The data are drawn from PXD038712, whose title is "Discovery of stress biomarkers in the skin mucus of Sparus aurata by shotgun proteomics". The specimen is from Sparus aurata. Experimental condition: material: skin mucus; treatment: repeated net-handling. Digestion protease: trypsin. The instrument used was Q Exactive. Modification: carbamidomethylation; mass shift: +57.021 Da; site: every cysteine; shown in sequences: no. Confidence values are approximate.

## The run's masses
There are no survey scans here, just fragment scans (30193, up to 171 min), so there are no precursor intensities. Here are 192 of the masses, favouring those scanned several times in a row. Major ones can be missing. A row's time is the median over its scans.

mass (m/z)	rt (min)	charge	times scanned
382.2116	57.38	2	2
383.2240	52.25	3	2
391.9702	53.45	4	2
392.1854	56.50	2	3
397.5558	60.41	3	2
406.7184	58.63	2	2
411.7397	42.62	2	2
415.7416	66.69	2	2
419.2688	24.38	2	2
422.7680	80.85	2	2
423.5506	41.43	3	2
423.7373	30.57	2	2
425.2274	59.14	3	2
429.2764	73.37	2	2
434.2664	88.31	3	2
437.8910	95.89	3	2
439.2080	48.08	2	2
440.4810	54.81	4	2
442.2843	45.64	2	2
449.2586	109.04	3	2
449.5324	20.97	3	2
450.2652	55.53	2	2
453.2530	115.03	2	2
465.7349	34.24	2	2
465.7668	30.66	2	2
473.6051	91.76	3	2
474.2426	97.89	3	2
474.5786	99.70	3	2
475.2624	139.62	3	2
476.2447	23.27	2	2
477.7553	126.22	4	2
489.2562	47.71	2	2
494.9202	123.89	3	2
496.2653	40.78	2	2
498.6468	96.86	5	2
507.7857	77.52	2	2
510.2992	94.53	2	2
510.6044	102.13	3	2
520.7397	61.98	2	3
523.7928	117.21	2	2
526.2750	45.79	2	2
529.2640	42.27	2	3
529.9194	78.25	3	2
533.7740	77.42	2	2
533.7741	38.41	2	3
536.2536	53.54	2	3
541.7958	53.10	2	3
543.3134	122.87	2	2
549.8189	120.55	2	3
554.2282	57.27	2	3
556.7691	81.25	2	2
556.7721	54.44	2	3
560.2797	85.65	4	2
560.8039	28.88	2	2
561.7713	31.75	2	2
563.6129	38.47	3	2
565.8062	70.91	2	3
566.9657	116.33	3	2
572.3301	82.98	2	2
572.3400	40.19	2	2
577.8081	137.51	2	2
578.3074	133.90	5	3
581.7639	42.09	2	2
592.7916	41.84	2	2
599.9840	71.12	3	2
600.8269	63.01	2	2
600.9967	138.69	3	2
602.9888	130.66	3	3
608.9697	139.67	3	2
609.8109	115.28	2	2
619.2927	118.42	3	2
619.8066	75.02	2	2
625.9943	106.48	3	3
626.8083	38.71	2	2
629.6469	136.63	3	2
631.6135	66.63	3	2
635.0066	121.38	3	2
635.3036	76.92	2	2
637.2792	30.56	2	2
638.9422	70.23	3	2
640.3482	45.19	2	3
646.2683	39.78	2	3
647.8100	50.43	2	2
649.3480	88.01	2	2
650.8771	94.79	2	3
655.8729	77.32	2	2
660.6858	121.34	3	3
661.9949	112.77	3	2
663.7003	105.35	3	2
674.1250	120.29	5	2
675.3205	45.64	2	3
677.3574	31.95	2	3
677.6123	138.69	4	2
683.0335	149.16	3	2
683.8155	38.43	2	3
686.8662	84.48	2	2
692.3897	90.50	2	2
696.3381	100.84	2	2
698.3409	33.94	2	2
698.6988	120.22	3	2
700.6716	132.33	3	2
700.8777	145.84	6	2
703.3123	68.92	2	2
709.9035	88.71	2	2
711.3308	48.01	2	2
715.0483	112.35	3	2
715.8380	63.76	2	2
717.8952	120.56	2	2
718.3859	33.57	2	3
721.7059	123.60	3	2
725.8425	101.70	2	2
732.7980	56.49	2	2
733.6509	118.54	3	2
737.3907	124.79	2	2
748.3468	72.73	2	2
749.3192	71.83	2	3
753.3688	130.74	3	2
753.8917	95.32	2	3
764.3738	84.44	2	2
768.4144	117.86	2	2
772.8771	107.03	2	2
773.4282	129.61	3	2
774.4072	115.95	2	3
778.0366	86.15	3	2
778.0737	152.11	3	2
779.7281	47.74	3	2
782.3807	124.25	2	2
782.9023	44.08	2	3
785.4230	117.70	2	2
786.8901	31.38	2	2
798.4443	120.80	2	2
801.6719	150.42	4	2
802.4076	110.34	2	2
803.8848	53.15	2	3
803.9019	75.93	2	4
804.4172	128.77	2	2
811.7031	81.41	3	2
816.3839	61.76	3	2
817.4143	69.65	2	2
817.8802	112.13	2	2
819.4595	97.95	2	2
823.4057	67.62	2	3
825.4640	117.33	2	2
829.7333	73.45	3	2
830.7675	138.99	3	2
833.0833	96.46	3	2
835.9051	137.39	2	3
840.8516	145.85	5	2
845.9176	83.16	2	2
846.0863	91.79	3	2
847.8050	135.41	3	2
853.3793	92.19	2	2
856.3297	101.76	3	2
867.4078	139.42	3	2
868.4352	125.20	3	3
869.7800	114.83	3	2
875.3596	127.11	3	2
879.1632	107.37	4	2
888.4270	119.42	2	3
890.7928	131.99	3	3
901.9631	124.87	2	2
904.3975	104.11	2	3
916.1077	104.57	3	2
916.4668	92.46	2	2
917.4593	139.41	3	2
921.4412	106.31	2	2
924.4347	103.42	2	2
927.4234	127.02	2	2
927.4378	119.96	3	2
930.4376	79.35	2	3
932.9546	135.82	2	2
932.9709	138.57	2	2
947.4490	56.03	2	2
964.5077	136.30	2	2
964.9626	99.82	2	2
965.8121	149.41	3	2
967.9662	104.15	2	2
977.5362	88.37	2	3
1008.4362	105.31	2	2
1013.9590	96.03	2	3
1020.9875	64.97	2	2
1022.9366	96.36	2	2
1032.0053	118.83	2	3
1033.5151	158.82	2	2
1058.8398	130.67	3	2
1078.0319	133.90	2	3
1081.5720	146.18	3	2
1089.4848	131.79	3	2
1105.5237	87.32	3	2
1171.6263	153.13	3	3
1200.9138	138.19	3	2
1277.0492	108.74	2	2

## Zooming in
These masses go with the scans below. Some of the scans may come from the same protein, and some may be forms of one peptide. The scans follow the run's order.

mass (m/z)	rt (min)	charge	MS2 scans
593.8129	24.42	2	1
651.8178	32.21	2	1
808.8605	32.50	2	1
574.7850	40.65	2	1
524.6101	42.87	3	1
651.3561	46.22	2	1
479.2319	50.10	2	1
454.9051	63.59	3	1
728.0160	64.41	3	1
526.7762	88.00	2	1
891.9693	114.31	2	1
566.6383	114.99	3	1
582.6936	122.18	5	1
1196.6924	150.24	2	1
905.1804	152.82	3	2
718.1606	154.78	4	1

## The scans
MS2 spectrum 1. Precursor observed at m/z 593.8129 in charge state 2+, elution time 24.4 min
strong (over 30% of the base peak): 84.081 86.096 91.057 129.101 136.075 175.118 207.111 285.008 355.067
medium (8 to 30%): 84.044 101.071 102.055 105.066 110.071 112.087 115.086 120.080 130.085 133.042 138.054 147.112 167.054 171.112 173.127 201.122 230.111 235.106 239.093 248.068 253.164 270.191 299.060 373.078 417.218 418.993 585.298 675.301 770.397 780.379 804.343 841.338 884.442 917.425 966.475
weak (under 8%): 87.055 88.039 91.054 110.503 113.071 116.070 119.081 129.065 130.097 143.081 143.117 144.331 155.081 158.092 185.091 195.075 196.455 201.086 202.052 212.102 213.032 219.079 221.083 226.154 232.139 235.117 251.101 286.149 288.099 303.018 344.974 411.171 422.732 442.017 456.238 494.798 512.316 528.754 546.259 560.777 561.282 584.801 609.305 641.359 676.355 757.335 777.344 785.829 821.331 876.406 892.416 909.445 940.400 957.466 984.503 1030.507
Best candidate: LRIEEENQR
P(correct): 0.99
From: Plectin b (LOC115567390, A0A671WSJ2)
Assignments:
84.04 → imm(E-18)
86.10 → imm(L/I)
87.06 → imm(N)
101.07 → imm(Q)
102.06 → imm(E)
112.09 → imm(R-17)
158.09 → y1-17
175.12 → y1
253.16 → b2-17
270.19 → b2
286.15 → y2-17
417.22 → y3
512.32 → b4
528.75 → y8-17(2+)
546.26 → y4
584.80 → prec-18(2+)
585.30 → prec-17(2+)
641.36 → b5
675.30 → y5
770.40 → b6
804.34 → y6
884.44 → b7
917.43 → y7

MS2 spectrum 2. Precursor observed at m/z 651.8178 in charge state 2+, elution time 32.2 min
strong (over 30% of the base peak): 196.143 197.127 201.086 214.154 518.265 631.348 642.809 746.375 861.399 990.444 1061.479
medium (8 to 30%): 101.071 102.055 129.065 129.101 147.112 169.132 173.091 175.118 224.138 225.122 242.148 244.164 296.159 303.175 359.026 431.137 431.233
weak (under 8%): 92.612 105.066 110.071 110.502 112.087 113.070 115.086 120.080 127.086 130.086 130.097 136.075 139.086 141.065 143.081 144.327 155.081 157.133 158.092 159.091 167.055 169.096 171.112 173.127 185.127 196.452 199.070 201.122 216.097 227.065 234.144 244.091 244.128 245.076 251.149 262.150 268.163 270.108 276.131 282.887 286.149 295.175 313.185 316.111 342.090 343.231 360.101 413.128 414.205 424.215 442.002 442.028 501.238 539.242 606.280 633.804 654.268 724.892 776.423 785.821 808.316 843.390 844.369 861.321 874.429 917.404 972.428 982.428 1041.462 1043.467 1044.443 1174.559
Best candidate: QIAEDDLSQQR
P(correct): 0.99
From: Plectin b (LOC115567390, A0A671WSJ2)
Assignments:
101.07 → a1
102.06 → imm(E)
112.09 → imm(R-17)
157.13 → int(IA-28)
158.09 → y1-17
173.09 → int(AE-28)
173.13 → int(LS-28)
175.12 → y1
185.13 → int(IA)
201.09 → int(AE)
201.12 → int(LS)
214.15 → a2
216.10 → int(SQ)
224.14 → b2-18
225.12 → b2-17
227.07 → int(ED-18)
242.15 → b2
245.08 → int(ED)
286.15 → y2-17
295.18 → b3-18
296.16 → b3-17
303.18 → y2
313.19 → b3
316.11 → int(AED)
342.09 → int(EDD-18)
360.10 → int(EDD)
414.21 → y3-17
424.22 → b4-18
431.14 → int(AEDD)
431.23 → y3
501.24 → y4-17
518.27 → y4
539.24 → b5-18
631.35 → y5
642.81 → prec-18(2+)
654.27 → b6-18
746.38 → y6
843.39 → y7-18
844.37 → y7-17
861.40 → y7
972.43 → y8-18
990.44 → y8
1043.47 → y9-18
1044.44 → y9-17
1061.48 → y9
1174.56 → y10

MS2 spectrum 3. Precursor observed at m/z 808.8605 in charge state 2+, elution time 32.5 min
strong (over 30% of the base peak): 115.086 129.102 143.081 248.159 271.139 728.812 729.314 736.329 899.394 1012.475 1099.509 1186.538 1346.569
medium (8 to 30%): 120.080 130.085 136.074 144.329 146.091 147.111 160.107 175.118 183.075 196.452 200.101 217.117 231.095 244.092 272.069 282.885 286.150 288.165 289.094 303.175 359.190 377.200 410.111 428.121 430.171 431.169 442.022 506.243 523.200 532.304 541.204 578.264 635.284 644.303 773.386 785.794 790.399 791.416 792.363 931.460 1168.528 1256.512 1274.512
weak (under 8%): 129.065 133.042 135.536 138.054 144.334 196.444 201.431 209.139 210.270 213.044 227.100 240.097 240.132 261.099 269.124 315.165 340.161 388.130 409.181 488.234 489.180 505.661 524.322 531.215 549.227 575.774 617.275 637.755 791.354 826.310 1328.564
Best candidate: AAQCSSIYTEEETK
P(correct): 0.99
From: Plectin b (LOC115567390, A0A671WSJ2)
Assignments:
115.09 → a2
129.10 → y1-18
130.09 → y1-17
133.04 → imm(C(cam))
136.07 → imm(Y)
143.08 → b2
147.11 → y1
200.10 → int(AQ)
231.10 → int(TE)
248.16 → y2
261.10 → int(QC-28)
271.14 → b3
289.09 → int(QC)
359.19 → y3-18
377.20 → y3
388.13 → int(EEE)
431.17 → b4
488.23 → y4-18
489.18 → int(TEEE)
506.24 → y4
523.20 → int(YTEE)
617.28 → y5-18
635.28 → y5
728.81 → y12-18(2+)
729.31 → y12-18(2+)+i
736.33 → y6
899.39 → y7
1012.48 → y8
1099.51 → y9
1168.53 → y10-18
1186.54 → y10
1328.56 → y11-18
1346.57 → y11

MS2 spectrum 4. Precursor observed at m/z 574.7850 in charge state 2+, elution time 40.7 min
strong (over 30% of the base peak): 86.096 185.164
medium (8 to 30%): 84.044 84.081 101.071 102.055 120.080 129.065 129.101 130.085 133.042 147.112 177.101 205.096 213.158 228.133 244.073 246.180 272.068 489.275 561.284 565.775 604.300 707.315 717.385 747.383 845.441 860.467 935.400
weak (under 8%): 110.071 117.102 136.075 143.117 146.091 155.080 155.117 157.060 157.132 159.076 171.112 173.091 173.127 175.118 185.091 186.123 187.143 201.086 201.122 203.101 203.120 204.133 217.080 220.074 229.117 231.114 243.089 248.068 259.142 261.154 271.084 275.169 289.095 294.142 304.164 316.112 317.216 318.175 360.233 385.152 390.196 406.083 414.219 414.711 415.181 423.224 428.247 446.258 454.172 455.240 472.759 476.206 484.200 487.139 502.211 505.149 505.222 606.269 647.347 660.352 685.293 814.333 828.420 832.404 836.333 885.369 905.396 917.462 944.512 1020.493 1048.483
Best candidate: QCLSVDEAVK
P(correct): 0.99
From: Plectin b (LOC115567390, A0A671WSJ2)
Assignments:
84.04 → imm(E-18)
84.08 → imm(K-17)
86.10 → imm(L/I)
101.07 → a1
102.06 → imm(E)
129.10 → y1-18
130.09 → y1-17
133.04 → imm(C(cam))
147.11 → y1
246.18 → y2
271.08 → b2-18
272.07 → b2-17
289.10 → b2
316.11 → int(DEA)
317.22 → y3
385.15 → b3-17
415.18 → int(VDEA)
428.25 → y4-18
446.26 → y4
561.28 → y5
565.78 → prec-18(2+)
660.35 → y6
685.29 → b6-18
747.38 → y7
814.33 → b7-18
860.47 → y8
885.37 → b8-18
1020.49 → y9

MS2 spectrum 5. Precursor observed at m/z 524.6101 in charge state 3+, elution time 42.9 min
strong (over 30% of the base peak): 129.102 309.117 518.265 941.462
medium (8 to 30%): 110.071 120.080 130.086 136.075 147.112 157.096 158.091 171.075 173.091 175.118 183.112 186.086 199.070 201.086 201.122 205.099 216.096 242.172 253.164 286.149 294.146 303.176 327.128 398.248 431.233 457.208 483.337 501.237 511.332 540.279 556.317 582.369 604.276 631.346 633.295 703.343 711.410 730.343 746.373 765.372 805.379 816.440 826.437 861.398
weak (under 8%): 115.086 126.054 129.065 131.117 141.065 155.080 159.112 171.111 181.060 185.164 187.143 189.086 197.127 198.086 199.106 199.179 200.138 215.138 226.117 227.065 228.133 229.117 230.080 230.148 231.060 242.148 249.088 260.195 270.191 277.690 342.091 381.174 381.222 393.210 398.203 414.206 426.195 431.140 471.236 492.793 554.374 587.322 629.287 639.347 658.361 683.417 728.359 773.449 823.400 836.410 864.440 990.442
Against scan 2, this peptide measures about 269.19 Da heavier. Shared peaks include that scan's y1, y2, y3, y4, y5, y6, y7 and y8. Shifted by that mass: that scan's b2 to 511.33 (b4 here), b3 to 582.37 (b5 here).
Best candidate: LRQIAEDDLSQQR
P(correct): 0.99
From: Plectin b (LOC115567390, A0A671WSJ2)
Assignments:
158.09 → y1-17
175.12 → y1
253.16 → b2-17
270.19 → b2
286.15 → y2-17
303.18 → y2
381.22 → b3-17
398.25 → b3
414.21 → y3-17
431.14 → int(AEDD)
431.23 → y3
471.24 → b8(2+)
483.34 → a4
501.24 → y4-17
511.33 → b4
518.27 → y4
554.37 → a5
582.37 → b5
631.35 → y5
683.42 → a6
711.41 → b6
728.36 → y6-18
746.37 → y6
826.44 → b7
861.40 → y7
941.46 → b8
990.44 → y8

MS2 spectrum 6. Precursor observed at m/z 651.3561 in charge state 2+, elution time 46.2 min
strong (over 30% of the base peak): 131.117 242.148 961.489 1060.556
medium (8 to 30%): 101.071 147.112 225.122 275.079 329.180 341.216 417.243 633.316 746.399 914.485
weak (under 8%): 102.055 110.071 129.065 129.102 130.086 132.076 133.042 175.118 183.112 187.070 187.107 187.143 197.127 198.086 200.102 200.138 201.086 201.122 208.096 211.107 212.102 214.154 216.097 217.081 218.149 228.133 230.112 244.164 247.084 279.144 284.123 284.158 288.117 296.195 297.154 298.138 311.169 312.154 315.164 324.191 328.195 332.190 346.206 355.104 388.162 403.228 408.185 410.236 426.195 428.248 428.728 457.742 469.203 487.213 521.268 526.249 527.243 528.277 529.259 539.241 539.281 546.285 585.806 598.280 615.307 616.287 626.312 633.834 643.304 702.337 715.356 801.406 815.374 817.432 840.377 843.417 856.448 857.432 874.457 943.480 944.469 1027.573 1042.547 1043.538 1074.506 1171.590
Best candidate: LQVSQLSEAQAK
P(correct): 0.99
From: Plectin b (LOC115567390, A0A671WSJ2)
Assignments:
101.07 → imm(Q)
102.06 → imm(E)
129.10 → y1-18
130.09 → y1-17
147.11 → y1
187.11 → int(VS)
198.09 → int(SQ-18)
200.10 → int(AQ)
200.14 → y2-18
201.09 → int(EA)
201.12 → y2-17
214.15 → a2
216.10 → int(SQ)
217.08 → int(SE)
218.15 → y2
225.12 → b2-17
228.13 → int(QV)
242.15 → b2
288.12 → int(SEA)
297.15 → int(QVS-18)
315.16 → int(QVS)
324.19 → b3-17
328.20 → y3-18
329.18 → y3-17
341.22 → b3
346.21 → y3
410.24 → b4-18
417.24 → y4
428.25 → b4
428.73 → y8-18(2+)
528.28 → y5-18
529.26 → y5-17
539.28 → b5-17
546.29 → y5
585.81 → y11-18(2+)
615.31 → y6-18
616.29 → y6-17
633.32 → y6
746.40 → y7
856.45 → y8-18
857.43 → y8-17
874.46 → y8
943.48 → y9-18
944.47 → y9-17
961.49 → y9
1042.55 → y10-18
1043.54 → y10-17
1060.56 → y10
1171.59 → y11-17

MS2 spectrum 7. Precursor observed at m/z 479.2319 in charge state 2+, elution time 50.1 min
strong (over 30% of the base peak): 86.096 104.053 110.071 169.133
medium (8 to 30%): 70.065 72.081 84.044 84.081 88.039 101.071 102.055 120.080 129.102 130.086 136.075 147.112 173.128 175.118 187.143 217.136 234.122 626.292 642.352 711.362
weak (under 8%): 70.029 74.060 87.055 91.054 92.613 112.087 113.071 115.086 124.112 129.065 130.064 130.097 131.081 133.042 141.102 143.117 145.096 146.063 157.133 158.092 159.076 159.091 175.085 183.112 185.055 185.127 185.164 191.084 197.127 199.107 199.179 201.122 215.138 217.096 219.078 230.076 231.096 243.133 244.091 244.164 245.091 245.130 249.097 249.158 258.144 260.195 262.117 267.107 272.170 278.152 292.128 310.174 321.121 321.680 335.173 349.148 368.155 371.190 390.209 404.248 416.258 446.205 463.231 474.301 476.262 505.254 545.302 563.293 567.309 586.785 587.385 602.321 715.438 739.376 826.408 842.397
Best candidate: MSIYQGMK
P(correct): 0.99
From: Plectin b (LOC115567390, A0A671WSJ2)
Assignments:
84.04 → imm(Q-17)
84.08 → imm(K-17)
86.10 → imm(L/I)
101.07 → imm(Q)
104.05 → imm(M)
129.10 → y1-18
130.09 → y1-17
136.08 → imm(Y)
147.11 → y1
191.08 → a2
219.08 → b2
278.15 → y2
335.17 → y3
349.15 → int(YQG)
446.21 → y4-17
463.23 → y4
626.29 → y5
739.38 → y6
826.41 → y7

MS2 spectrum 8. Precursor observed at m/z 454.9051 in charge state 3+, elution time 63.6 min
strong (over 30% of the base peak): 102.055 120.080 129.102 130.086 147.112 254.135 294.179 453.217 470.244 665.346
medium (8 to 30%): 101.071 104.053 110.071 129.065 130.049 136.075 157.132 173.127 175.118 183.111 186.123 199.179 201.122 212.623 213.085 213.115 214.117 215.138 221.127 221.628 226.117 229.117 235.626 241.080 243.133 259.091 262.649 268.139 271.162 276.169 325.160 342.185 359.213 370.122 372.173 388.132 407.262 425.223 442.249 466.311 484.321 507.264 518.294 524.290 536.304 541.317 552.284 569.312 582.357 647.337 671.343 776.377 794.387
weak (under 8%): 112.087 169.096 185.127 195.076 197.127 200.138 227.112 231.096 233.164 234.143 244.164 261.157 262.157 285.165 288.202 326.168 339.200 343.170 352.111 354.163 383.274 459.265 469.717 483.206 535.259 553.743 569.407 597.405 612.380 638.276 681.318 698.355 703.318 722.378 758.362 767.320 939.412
Best candidate: QRGQVEEELFK
P(correct): 0.99
From: Plectin b (LOC115567390, A0A671WSJ2)
Assignments:
101.07 → a1
102.06 → imm(E)
112.09 → imm(R-17)
120.08 → imm(F)
129.10 → y1-18
130.09 → y1-17
147.11 → y1
201.12 → int(VE-28)
215.14 → int(EL-28)
227.11 → b4-17(2+)
229.12 → int(VE)
231.10 → int(EE-28)
233.16 → int(LF-28)
235.63 → b4(2+)
241.08 → int(EE-18)
243.13 → int(EL)
259.09 → int(EE)
261.16 → int(LF)
268.14 → b2-17
276.17 → y2-18
285.17 → b2
294.18 → y2
325.16 → b3-17
342.19 → b3
354.16 → int(EEL-18)
370.12 → int(EEE-18)
372.17 → int(EEL)
388.13 → int(EEE)
407.26 → y3
442.25 → a4
453.22 → b4-17
469.72 → b8-18(2+)
470.24 → b4
518.29 → y4-18
535.26 → b9(2+)
536.30 → y4
541.32 → a5
552.28 → b5-17
569.31 → b5
647.34 → y5-18
665.35 → y5
698.36 → b6
776.38 → y6-18
794.39 → y6
939.41 → b8-17

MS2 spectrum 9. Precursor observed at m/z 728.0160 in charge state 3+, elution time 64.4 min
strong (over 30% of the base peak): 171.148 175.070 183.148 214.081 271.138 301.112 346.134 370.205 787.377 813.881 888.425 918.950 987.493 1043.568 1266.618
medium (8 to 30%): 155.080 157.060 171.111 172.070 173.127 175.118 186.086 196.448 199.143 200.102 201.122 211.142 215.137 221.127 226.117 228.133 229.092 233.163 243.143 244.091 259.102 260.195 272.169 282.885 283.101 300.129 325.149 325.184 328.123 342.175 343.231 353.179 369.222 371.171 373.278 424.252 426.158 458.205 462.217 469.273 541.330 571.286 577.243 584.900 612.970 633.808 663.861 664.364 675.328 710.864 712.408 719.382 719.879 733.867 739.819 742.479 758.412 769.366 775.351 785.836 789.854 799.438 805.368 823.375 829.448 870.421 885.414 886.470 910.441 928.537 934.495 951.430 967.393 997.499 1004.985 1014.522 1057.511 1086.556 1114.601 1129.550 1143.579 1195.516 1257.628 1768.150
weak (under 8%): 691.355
Best candidate: SSGNPICSIHDQGAGGNGNVLK
P(correct): 0.99
From: Phosphoribosylformylglycinamidine synthase (PFAS, A0A671VX58)
Assignments:
157.06 → b2-18
175.07 → b2
186.09 → int(GAG)
214.08 → b3-18
229.09 → int(GGN)
259.10 → int(SGN)
260.20 → y2
271.14 → int(GNV)
300.13 → int(AGGN)
301.11 → int(DQG)
325.18 → int(NPI)
328.12 → b4-18
346.13 → b4
371.17 → int(PIC)
426.16 → b5-17
458.21 → int(PICS)
571.29 → int(PICSI)
633.81 → y13(2+)
733.87 → y15(2+)
758.41 → y8
805.37 → y16-17(2+)
813.88 → y16(2+)
829.45 → y9
870.42 → y17(2+)
886.47 → y10
910.44 → y18-17(2+)
918.95 → y18(2+)
997.50 → y11-17
1014.52 → y11
1129.55 → y12
1266.62 → y13
Apparently also in the isolation window: VVNGVVTPLDEGEK, 2+, precursor 728.39. Ions: b2 199.14, b4 370.21, y4 462.22, b5 469.27, y5 577.24, y7 787.38, y8 888.43, y9 987.49, y10 1086.56, y11 1143.58, y12 1257.63

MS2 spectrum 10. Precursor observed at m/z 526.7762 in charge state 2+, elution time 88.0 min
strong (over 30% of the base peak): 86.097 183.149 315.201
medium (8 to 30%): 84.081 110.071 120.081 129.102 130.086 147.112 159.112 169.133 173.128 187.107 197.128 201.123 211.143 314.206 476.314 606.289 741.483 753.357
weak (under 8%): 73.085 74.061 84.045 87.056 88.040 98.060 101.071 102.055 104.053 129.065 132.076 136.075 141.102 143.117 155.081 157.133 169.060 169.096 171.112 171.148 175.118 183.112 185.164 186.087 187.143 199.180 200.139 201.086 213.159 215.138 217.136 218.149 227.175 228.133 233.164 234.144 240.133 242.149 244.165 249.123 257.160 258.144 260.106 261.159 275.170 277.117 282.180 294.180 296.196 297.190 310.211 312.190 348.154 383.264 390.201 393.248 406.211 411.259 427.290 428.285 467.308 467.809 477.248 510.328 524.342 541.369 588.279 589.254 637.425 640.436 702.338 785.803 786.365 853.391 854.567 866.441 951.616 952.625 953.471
Best candidate: VSLFEAMQK
P(correct): 0.99
From: Plectin b (LOC115567390, A0A671WSJ2)
Assignments:
84.05 → imm(E-18)
84.08 → imm(K-17)
86.10 → imm(L/I)
101.07 → imm(Q)
102.06 → imm(E)
104.05 → imm(M)
120.08 → imm(F)
129.10 → y1-18
130.09 → y1-17
147.11 → y1
159.11 → a2
169.10 → b2-18
187.11 → b2
257.16 → y2-18
258.14 → y2-17
275.17 → y2
282.18 → b3-18
348.15 → int(FEA)
390.20 → int(LFE)
406.21 → y3
477.25 → y4
588.28 → y5-18
606.29 → y5
753.36 → y6
866.44 → y7
953.47 → y8
Apparently also in the isolation window: VPITVIIPAK, 2+, precursor 525.85. Ions: b2 197.13, y2 218.15, b3 310.21, y3 315.20, b4 411.26, y4 428.29, b5 510.33, y5 541.37, y6 640.44, y7 741.48, y8 854.57, y9 951.62

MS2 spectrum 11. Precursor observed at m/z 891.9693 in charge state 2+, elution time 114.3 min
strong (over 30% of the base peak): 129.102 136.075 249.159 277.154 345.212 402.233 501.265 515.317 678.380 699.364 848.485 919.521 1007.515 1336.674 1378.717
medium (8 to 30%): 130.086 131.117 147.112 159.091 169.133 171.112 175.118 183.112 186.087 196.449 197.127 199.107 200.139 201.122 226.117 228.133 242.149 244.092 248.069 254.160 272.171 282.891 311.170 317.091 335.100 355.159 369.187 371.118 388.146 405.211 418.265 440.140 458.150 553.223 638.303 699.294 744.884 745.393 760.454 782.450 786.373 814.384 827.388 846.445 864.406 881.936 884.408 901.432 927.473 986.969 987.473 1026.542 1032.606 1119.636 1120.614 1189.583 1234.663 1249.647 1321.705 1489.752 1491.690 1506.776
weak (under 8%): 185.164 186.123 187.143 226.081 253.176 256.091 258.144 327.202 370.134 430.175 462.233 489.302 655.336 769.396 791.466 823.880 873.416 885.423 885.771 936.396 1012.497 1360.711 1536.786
Best candidate: YLQGSDSIAGIYLGPTK
P(correct): 0.99
From: Plectin b (LOC115567390, A0A671WSJ2)
Assignments:
129.10 → y1-18
130.09 → y1-17
136.08 → imm(Y)
147.11 → y1
171.11 → int(GI)
183.11 → int(SI-18)
186.09 → int(QG)
199.11 → int(PT)
201.12 → int(SI)
242.15 → int(LQ)
249.16 → a2
277.15 → b2
327.20 → y3-18
345.21 → y3
388.15 → int(QGSD)
402.23 → y4
405.21 → b3
462.23 → b4
515.32 → y5
678.38 → y6
744.88 → y15-18(2+)
791.47 → y7
848.49 → y8
864.41 → b8
919.52 → y9
1032.61 → y10
1119.64 → y11
1234.66 → y12
1321.71 → y13
1360.71 → y14-18
1378.72 → y14
1489.75 → y15-17
1506.78 → y15
Apparently also in the isolation window: RPDLSEEGKFDGWQVLDPTPQEK, 3+, precursor 891.11. Ions: b2 254.16, b3 369.19, y4 501.27, y6 699.36, b7 827.39, b8 884.41, y8 927.47, b9 1012.50, y9 1026.54

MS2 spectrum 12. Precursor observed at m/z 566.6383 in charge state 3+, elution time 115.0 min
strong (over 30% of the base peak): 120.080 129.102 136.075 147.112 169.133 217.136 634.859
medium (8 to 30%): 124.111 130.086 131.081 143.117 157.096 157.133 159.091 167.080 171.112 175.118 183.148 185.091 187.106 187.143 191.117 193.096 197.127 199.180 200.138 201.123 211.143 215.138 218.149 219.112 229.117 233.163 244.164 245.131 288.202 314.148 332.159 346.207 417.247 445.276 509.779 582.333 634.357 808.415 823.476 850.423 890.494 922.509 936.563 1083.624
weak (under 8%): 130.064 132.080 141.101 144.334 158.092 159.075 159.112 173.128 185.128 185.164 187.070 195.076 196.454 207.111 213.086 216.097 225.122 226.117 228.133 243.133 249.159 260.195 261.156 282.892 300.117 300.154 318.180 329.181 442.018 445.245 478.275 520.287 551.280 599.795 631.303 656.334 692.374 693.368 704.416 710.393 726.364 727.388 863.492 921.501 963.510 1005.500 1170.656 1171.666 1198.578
Best candidate: LMADPSFILQHVQAK
P(correct): 0.99
From: Uncharacterized LOC115587419 (LOC115587419, A0A671W5H9)
Assignments:
120.08 → imm(F)
129.10 → y1-18
130.09 → y1-17
147.11 → y1
200.14 → y2-18
201.12 → y2-17
217.14 → a2
218.15 → y2
245.13 → b2
300.12 → int(DPS)
314.15 → int(PSF-18)
329.18 → y3-17
332.16 → int(PSF)
346.21 → y3
445.25 → int(PSFI)
445.28 → y4
478.28 → int(LQHV)
582.33 → y5
634.36 → y11(2+)
634.86 → y11(2+)+i
693.37 → y6-17
710.39 → y6
727.39 → y13(2+)
823.48 → y7
936.56 → y8
1083.62 → y9
1170.66 → y10
1171.67 → y10+i

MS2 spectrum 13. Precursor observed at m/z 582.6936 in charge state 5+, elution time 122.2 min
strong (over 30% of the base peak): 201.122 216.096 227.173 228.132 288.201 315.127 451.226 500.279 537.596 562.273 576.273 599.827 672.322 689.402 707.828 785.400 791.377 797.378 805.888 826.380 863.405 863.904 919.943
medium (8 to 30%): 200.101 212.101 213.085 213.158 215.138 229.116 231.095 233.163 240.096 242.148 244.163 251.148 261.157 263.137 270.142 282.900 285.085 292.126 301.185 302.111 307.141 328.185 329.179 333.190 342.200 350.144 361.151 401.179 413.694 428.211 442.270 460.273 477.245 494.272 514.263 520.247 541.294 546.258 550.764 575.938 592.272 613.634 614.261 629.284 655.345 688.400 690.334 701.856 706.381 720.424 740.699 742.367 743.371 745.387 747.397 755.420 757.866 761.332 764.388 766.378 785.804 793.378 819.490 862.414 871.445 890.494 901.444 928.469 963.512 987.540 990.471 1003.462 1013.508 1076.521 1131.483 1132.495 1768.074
Best candidate: LLDAQMATGGIIDPVNSHHIPHDVACK
P(correct): 0.99
From: Plectin b (LOC115567390, A0A671WSJ2)
Assignments:
216.10 → int(TGG)
227.17 → b2
228.13 → int(GGI)
307.14 → y2
315.13 → int(DAQ)
329.18 → int(TGGI)
342.20 → b3
350.14 → int(PHD)
361.15 → y3-17
413.69 → y7(2+)
428.21 → int(LDAQ)
477.25 → y4
520.25 → int(PHDVA)
537.60 → y14(3+)
541.29 → b5
575.94 → y15(3+)
576.27 → y15(3+)+i
592.27 → y5
613.63 → y16(3+)
707.83 → y12(2+)
743.37 → b7
797.38 → y14-17(2+)
805.89 → y14(2+)
826.38 → y7
863.41 → y15(2+)
863.90 → y15(2+)+i
901.44 → b9
919.94 → y16(2+)
1076.52 → y9

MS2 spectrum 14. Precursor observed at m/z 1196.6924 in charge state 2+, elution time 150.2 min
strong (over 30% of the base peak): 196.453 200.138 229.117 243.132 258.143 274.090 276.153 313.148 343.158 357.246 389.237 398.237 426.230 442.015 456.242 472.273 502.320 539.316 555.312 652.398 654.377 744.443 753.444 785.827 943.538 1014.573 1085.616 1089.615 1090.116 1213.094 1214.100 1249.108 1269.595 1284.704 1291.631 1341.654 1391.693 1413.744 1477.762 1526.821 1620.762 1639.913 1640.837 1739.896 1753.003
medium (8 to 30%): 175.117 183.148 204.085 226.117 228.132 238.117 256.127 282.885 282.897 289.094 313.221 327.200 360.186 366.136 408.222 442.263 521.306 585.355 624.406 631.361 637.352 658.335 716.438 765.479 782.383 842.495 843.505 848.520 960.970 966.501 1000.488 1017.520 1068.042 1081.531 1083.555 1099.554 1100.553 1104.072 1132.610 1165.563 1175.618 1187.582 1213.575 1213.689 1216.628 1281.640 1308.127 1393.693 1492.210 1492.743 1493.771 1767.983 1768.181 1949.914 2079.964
Best candidate: ITPGTGIILLEAQAATGSILDPIK
P(correct): 0.98
From: Plectin b (LOC115567390, A0A671WSJ2)
Assignments:
238.12 → int(TPG-18)
256.13 → int(TPG)
258.14 → int(GSI)
313.15 → int(PGTG)
357.25 → y3
426.23 → int(PGTGI)
472.27 → y4
539.32 → int(PGTGII)
585.36 → y5
753.44 → b8
842.50 → y8
848.52 → b9-18
943.54 → y9
1014.57 → y10
1085.62 → y11
1089.62 → y22(2+)
1090.12 → y22(2+)+i
1284.70 → y13
1413.74 → y14
1526.82 → y15
1639.91 → y16
1753.00 → y17
Apparently also in the isolation window: AKIESELNDVCQCVLELLEK, 2+, precursor 1195.60. Ions: b2 200.14, y2 276.15, b3 313.22, y3 389.24, b4 442.26, y4 502.32, y5 631.36, b6 658.34, y6 744.44, b9 1000.49, b10 1099.55, y10 1291.63

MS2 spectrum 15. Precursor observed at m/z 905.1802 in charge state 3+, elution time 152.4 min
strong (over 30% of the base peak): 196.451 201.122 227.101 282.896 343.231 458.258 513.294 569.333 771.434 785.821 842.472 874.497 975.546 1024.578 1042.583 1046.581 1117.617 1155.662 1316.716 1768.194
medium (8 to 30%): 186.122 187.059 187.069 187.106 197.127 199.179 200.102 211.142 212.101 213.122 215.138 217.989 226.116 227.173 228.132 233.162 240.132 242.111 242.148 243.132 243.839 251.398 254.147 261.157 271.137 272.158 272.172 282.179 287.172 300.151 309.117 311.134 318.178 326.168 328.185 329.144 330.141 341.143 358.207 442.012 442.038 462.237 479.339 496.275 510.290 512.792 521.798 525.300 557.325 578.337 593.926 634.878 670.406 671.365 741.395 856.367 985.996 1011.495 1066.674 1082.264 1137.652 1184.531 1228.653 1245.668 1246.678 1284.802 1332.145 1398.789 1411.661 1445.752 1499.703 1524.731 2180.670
Best candidate: GFIKPEVALSLLEAQAATGFIVDPVK
P(correct): 0.99
From: Plectin b (LOC115567390, A0A671WSJ2)
Assignments:
197.13 → int(PV)
199.18 → int(LL-28)
200.10 → int(AQ)
201.12 → int(LS)
215.14 → int(LE-28)
227.10 → int(PE)
227.17 → int(LL)
233.16 → int(FI-28)
243.13 → int(LE)
254.15 → int(ALS-18)
261.16 → int(FI)
271.14 → int(AQA)
272.16 → int(ALS)
300.15 → int(EVA)
311.13 → int(EAQ-18)
318.18 → b3
326.17 → int(PEV)
328.19 → int(IVD)
329.14 → int(EAQ)
343.23 → y3
458.26 → y4
510.29 → int(PEVAL)
512.79 → b10-18(2+)
513.29 → b10-18(2+)+i
521.80 → b10(2+)
557.33 → y5
569.33 → b11-18(2+)
578.34 → b11(2+)
634.88 → b12(2+)
670.41 → y6
771.43 → b7
842.47 → b8
874.50 → y8
975.55 → y9
1024.58 → b10-18
1042.58 → b10
1046.58 → y10
1117.62 → y11
1137.65 → b11-18
1155.66 → b11
1228.65 → y12-17
1245.67 → y12
1246.68 → y12+i
1316.72 → y13
1445.75 → y14

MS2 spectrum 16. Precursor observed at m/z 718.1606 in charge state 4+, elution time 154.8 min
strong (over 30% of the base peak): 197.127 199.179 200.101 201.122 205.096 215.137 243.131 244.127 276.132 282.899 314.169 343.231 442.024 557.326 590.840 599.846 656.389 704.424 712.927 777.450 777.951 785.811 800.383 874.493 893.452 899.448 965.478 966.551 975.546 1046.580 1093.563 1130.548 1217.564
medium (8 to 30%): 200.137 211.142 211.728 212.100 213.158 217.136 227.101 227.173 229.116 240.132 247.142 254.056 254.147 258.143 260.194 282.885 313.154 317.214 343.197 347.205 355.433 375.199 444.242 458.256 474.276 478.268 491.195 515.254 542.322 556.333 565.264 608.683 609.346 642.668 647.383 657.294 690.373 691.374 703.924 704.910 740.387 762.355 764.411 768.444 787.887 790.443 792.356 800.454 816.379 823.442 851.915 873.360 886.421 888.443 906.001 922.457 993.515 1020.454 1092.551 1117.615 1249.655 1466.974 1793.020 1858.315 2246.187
Relative to scan 15, this peptide measures about 156.09 Da heavier. Recurring here: scan 15's y3, y4, y5, y8, y9, y10 and y11. Moved by the same mass, divided by the ion's charge: scan 15's b3 to 474.28 (b4 here), b10(2+) to 599.85 (b11(2+) here), b11(2+) to 656.39 (b12(2+) here), b12(2+) to 712.93 (b13(2+) here).
Best candidate: RGFIKPEVALSLLEAQAATGFIVDPVK
P(correct): 0.99
From: Plectin b (LOC115567390, A0A671WSJ2)
Assignments:
244.13 → int(AAT)
314.17 → int(LEA)
343.23 → y3
458.26 → y4
474.28 → b4
542.32 → b15(3+)
556.33 → b10(2+)
557.33 → y5
590.84 → b11-18(2+)
599.85 → b11(2+)
608.68 → b17(3+)
647.38 → b12-18(2+)
656.39 → b12(2+)
703.92 → b13-18(2+)
704.42 → b13-17(2+)
712.93 → b13(2+)
768.44 → b14-18(2+)
777.45 → b14(2+)
777.95 → b14(2+)+i
800.45 → y7-17
874.49 → y8
975.55 → y9
1046.58 → y10
1117.62 → y11

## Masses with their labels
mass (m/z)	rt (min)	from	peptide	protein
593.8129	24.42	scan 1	LRIEEENQR	Plectin b (A0A671WSJ2)
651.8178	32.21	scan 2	QIAEDDLSQQR	Plectin b (A0A671WSJ2)
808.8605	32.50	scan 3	AAQCSSIYTEEETK	Plectin b (A0A671WSJ2)
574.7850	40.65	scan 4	QCLSVDEAVK	Plectin b (A0A671WSJ2)
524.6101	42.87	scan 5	LRQIAEDDLSQQR	Plectin b (A0A671WSJ2)
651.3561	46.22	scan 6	LQVSQLSEAQAK	Plectin b (A0A671WSJ2)
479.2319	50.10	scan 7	MSIYQGMK	Plectin b (A0A671WSJ2)
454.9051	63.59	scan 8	QRGQVEEELFK	Plectin b (A0A671WSJ2)
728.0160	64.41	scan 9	SSGNPICSIHDQGAGGNGNVLK	PFAS
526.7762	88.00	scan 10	VSLFEAMQK	Plectin b (A0A671WSJ2)
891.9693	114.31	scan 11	YLQGSDSIAGIYLGPTK	Plectin b (A0A671WSJ2)
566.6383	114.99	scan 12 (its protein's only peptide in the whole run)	LMADPSFILQHVQAK	Uncharacterized LOC115587419 (A0A671W5H9) (rests on one peptide)
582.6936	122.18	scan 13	LLDAQMATGGIIDPVNSHHIPHDVACK	Plectin b (A0A671WSJ2)
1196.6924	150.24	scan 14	ITPGTGIILLEAQAATGSILDPIK	Plectin b (A0A671WSJ2)
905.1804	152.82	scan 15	GFIKPEVALSLLEAQAATGFIVDPVK	Plectin b (A0A671WSJ2)
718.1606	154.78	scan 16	RGFIKPEVALSLLEAQAATGFIVDPVK	Plectin b (A0A671WSJ2)

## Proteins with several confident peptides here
- Scans 1, 2, 3, 4, 5, 6, 7, 8, 10, 11, 13, 14, 15 and 16: 14 peptides of Plectin b (LOC115567390, A0A671WSJ2). These scans cover residues 2267-2277, 2290-2298, 2338-2350, 2432-2443, 2766-2789, 2933-2946, 3177-3203, 3394-3410, 3449-3458, 3489-3497 and 3746-3780 of its 4581 residues.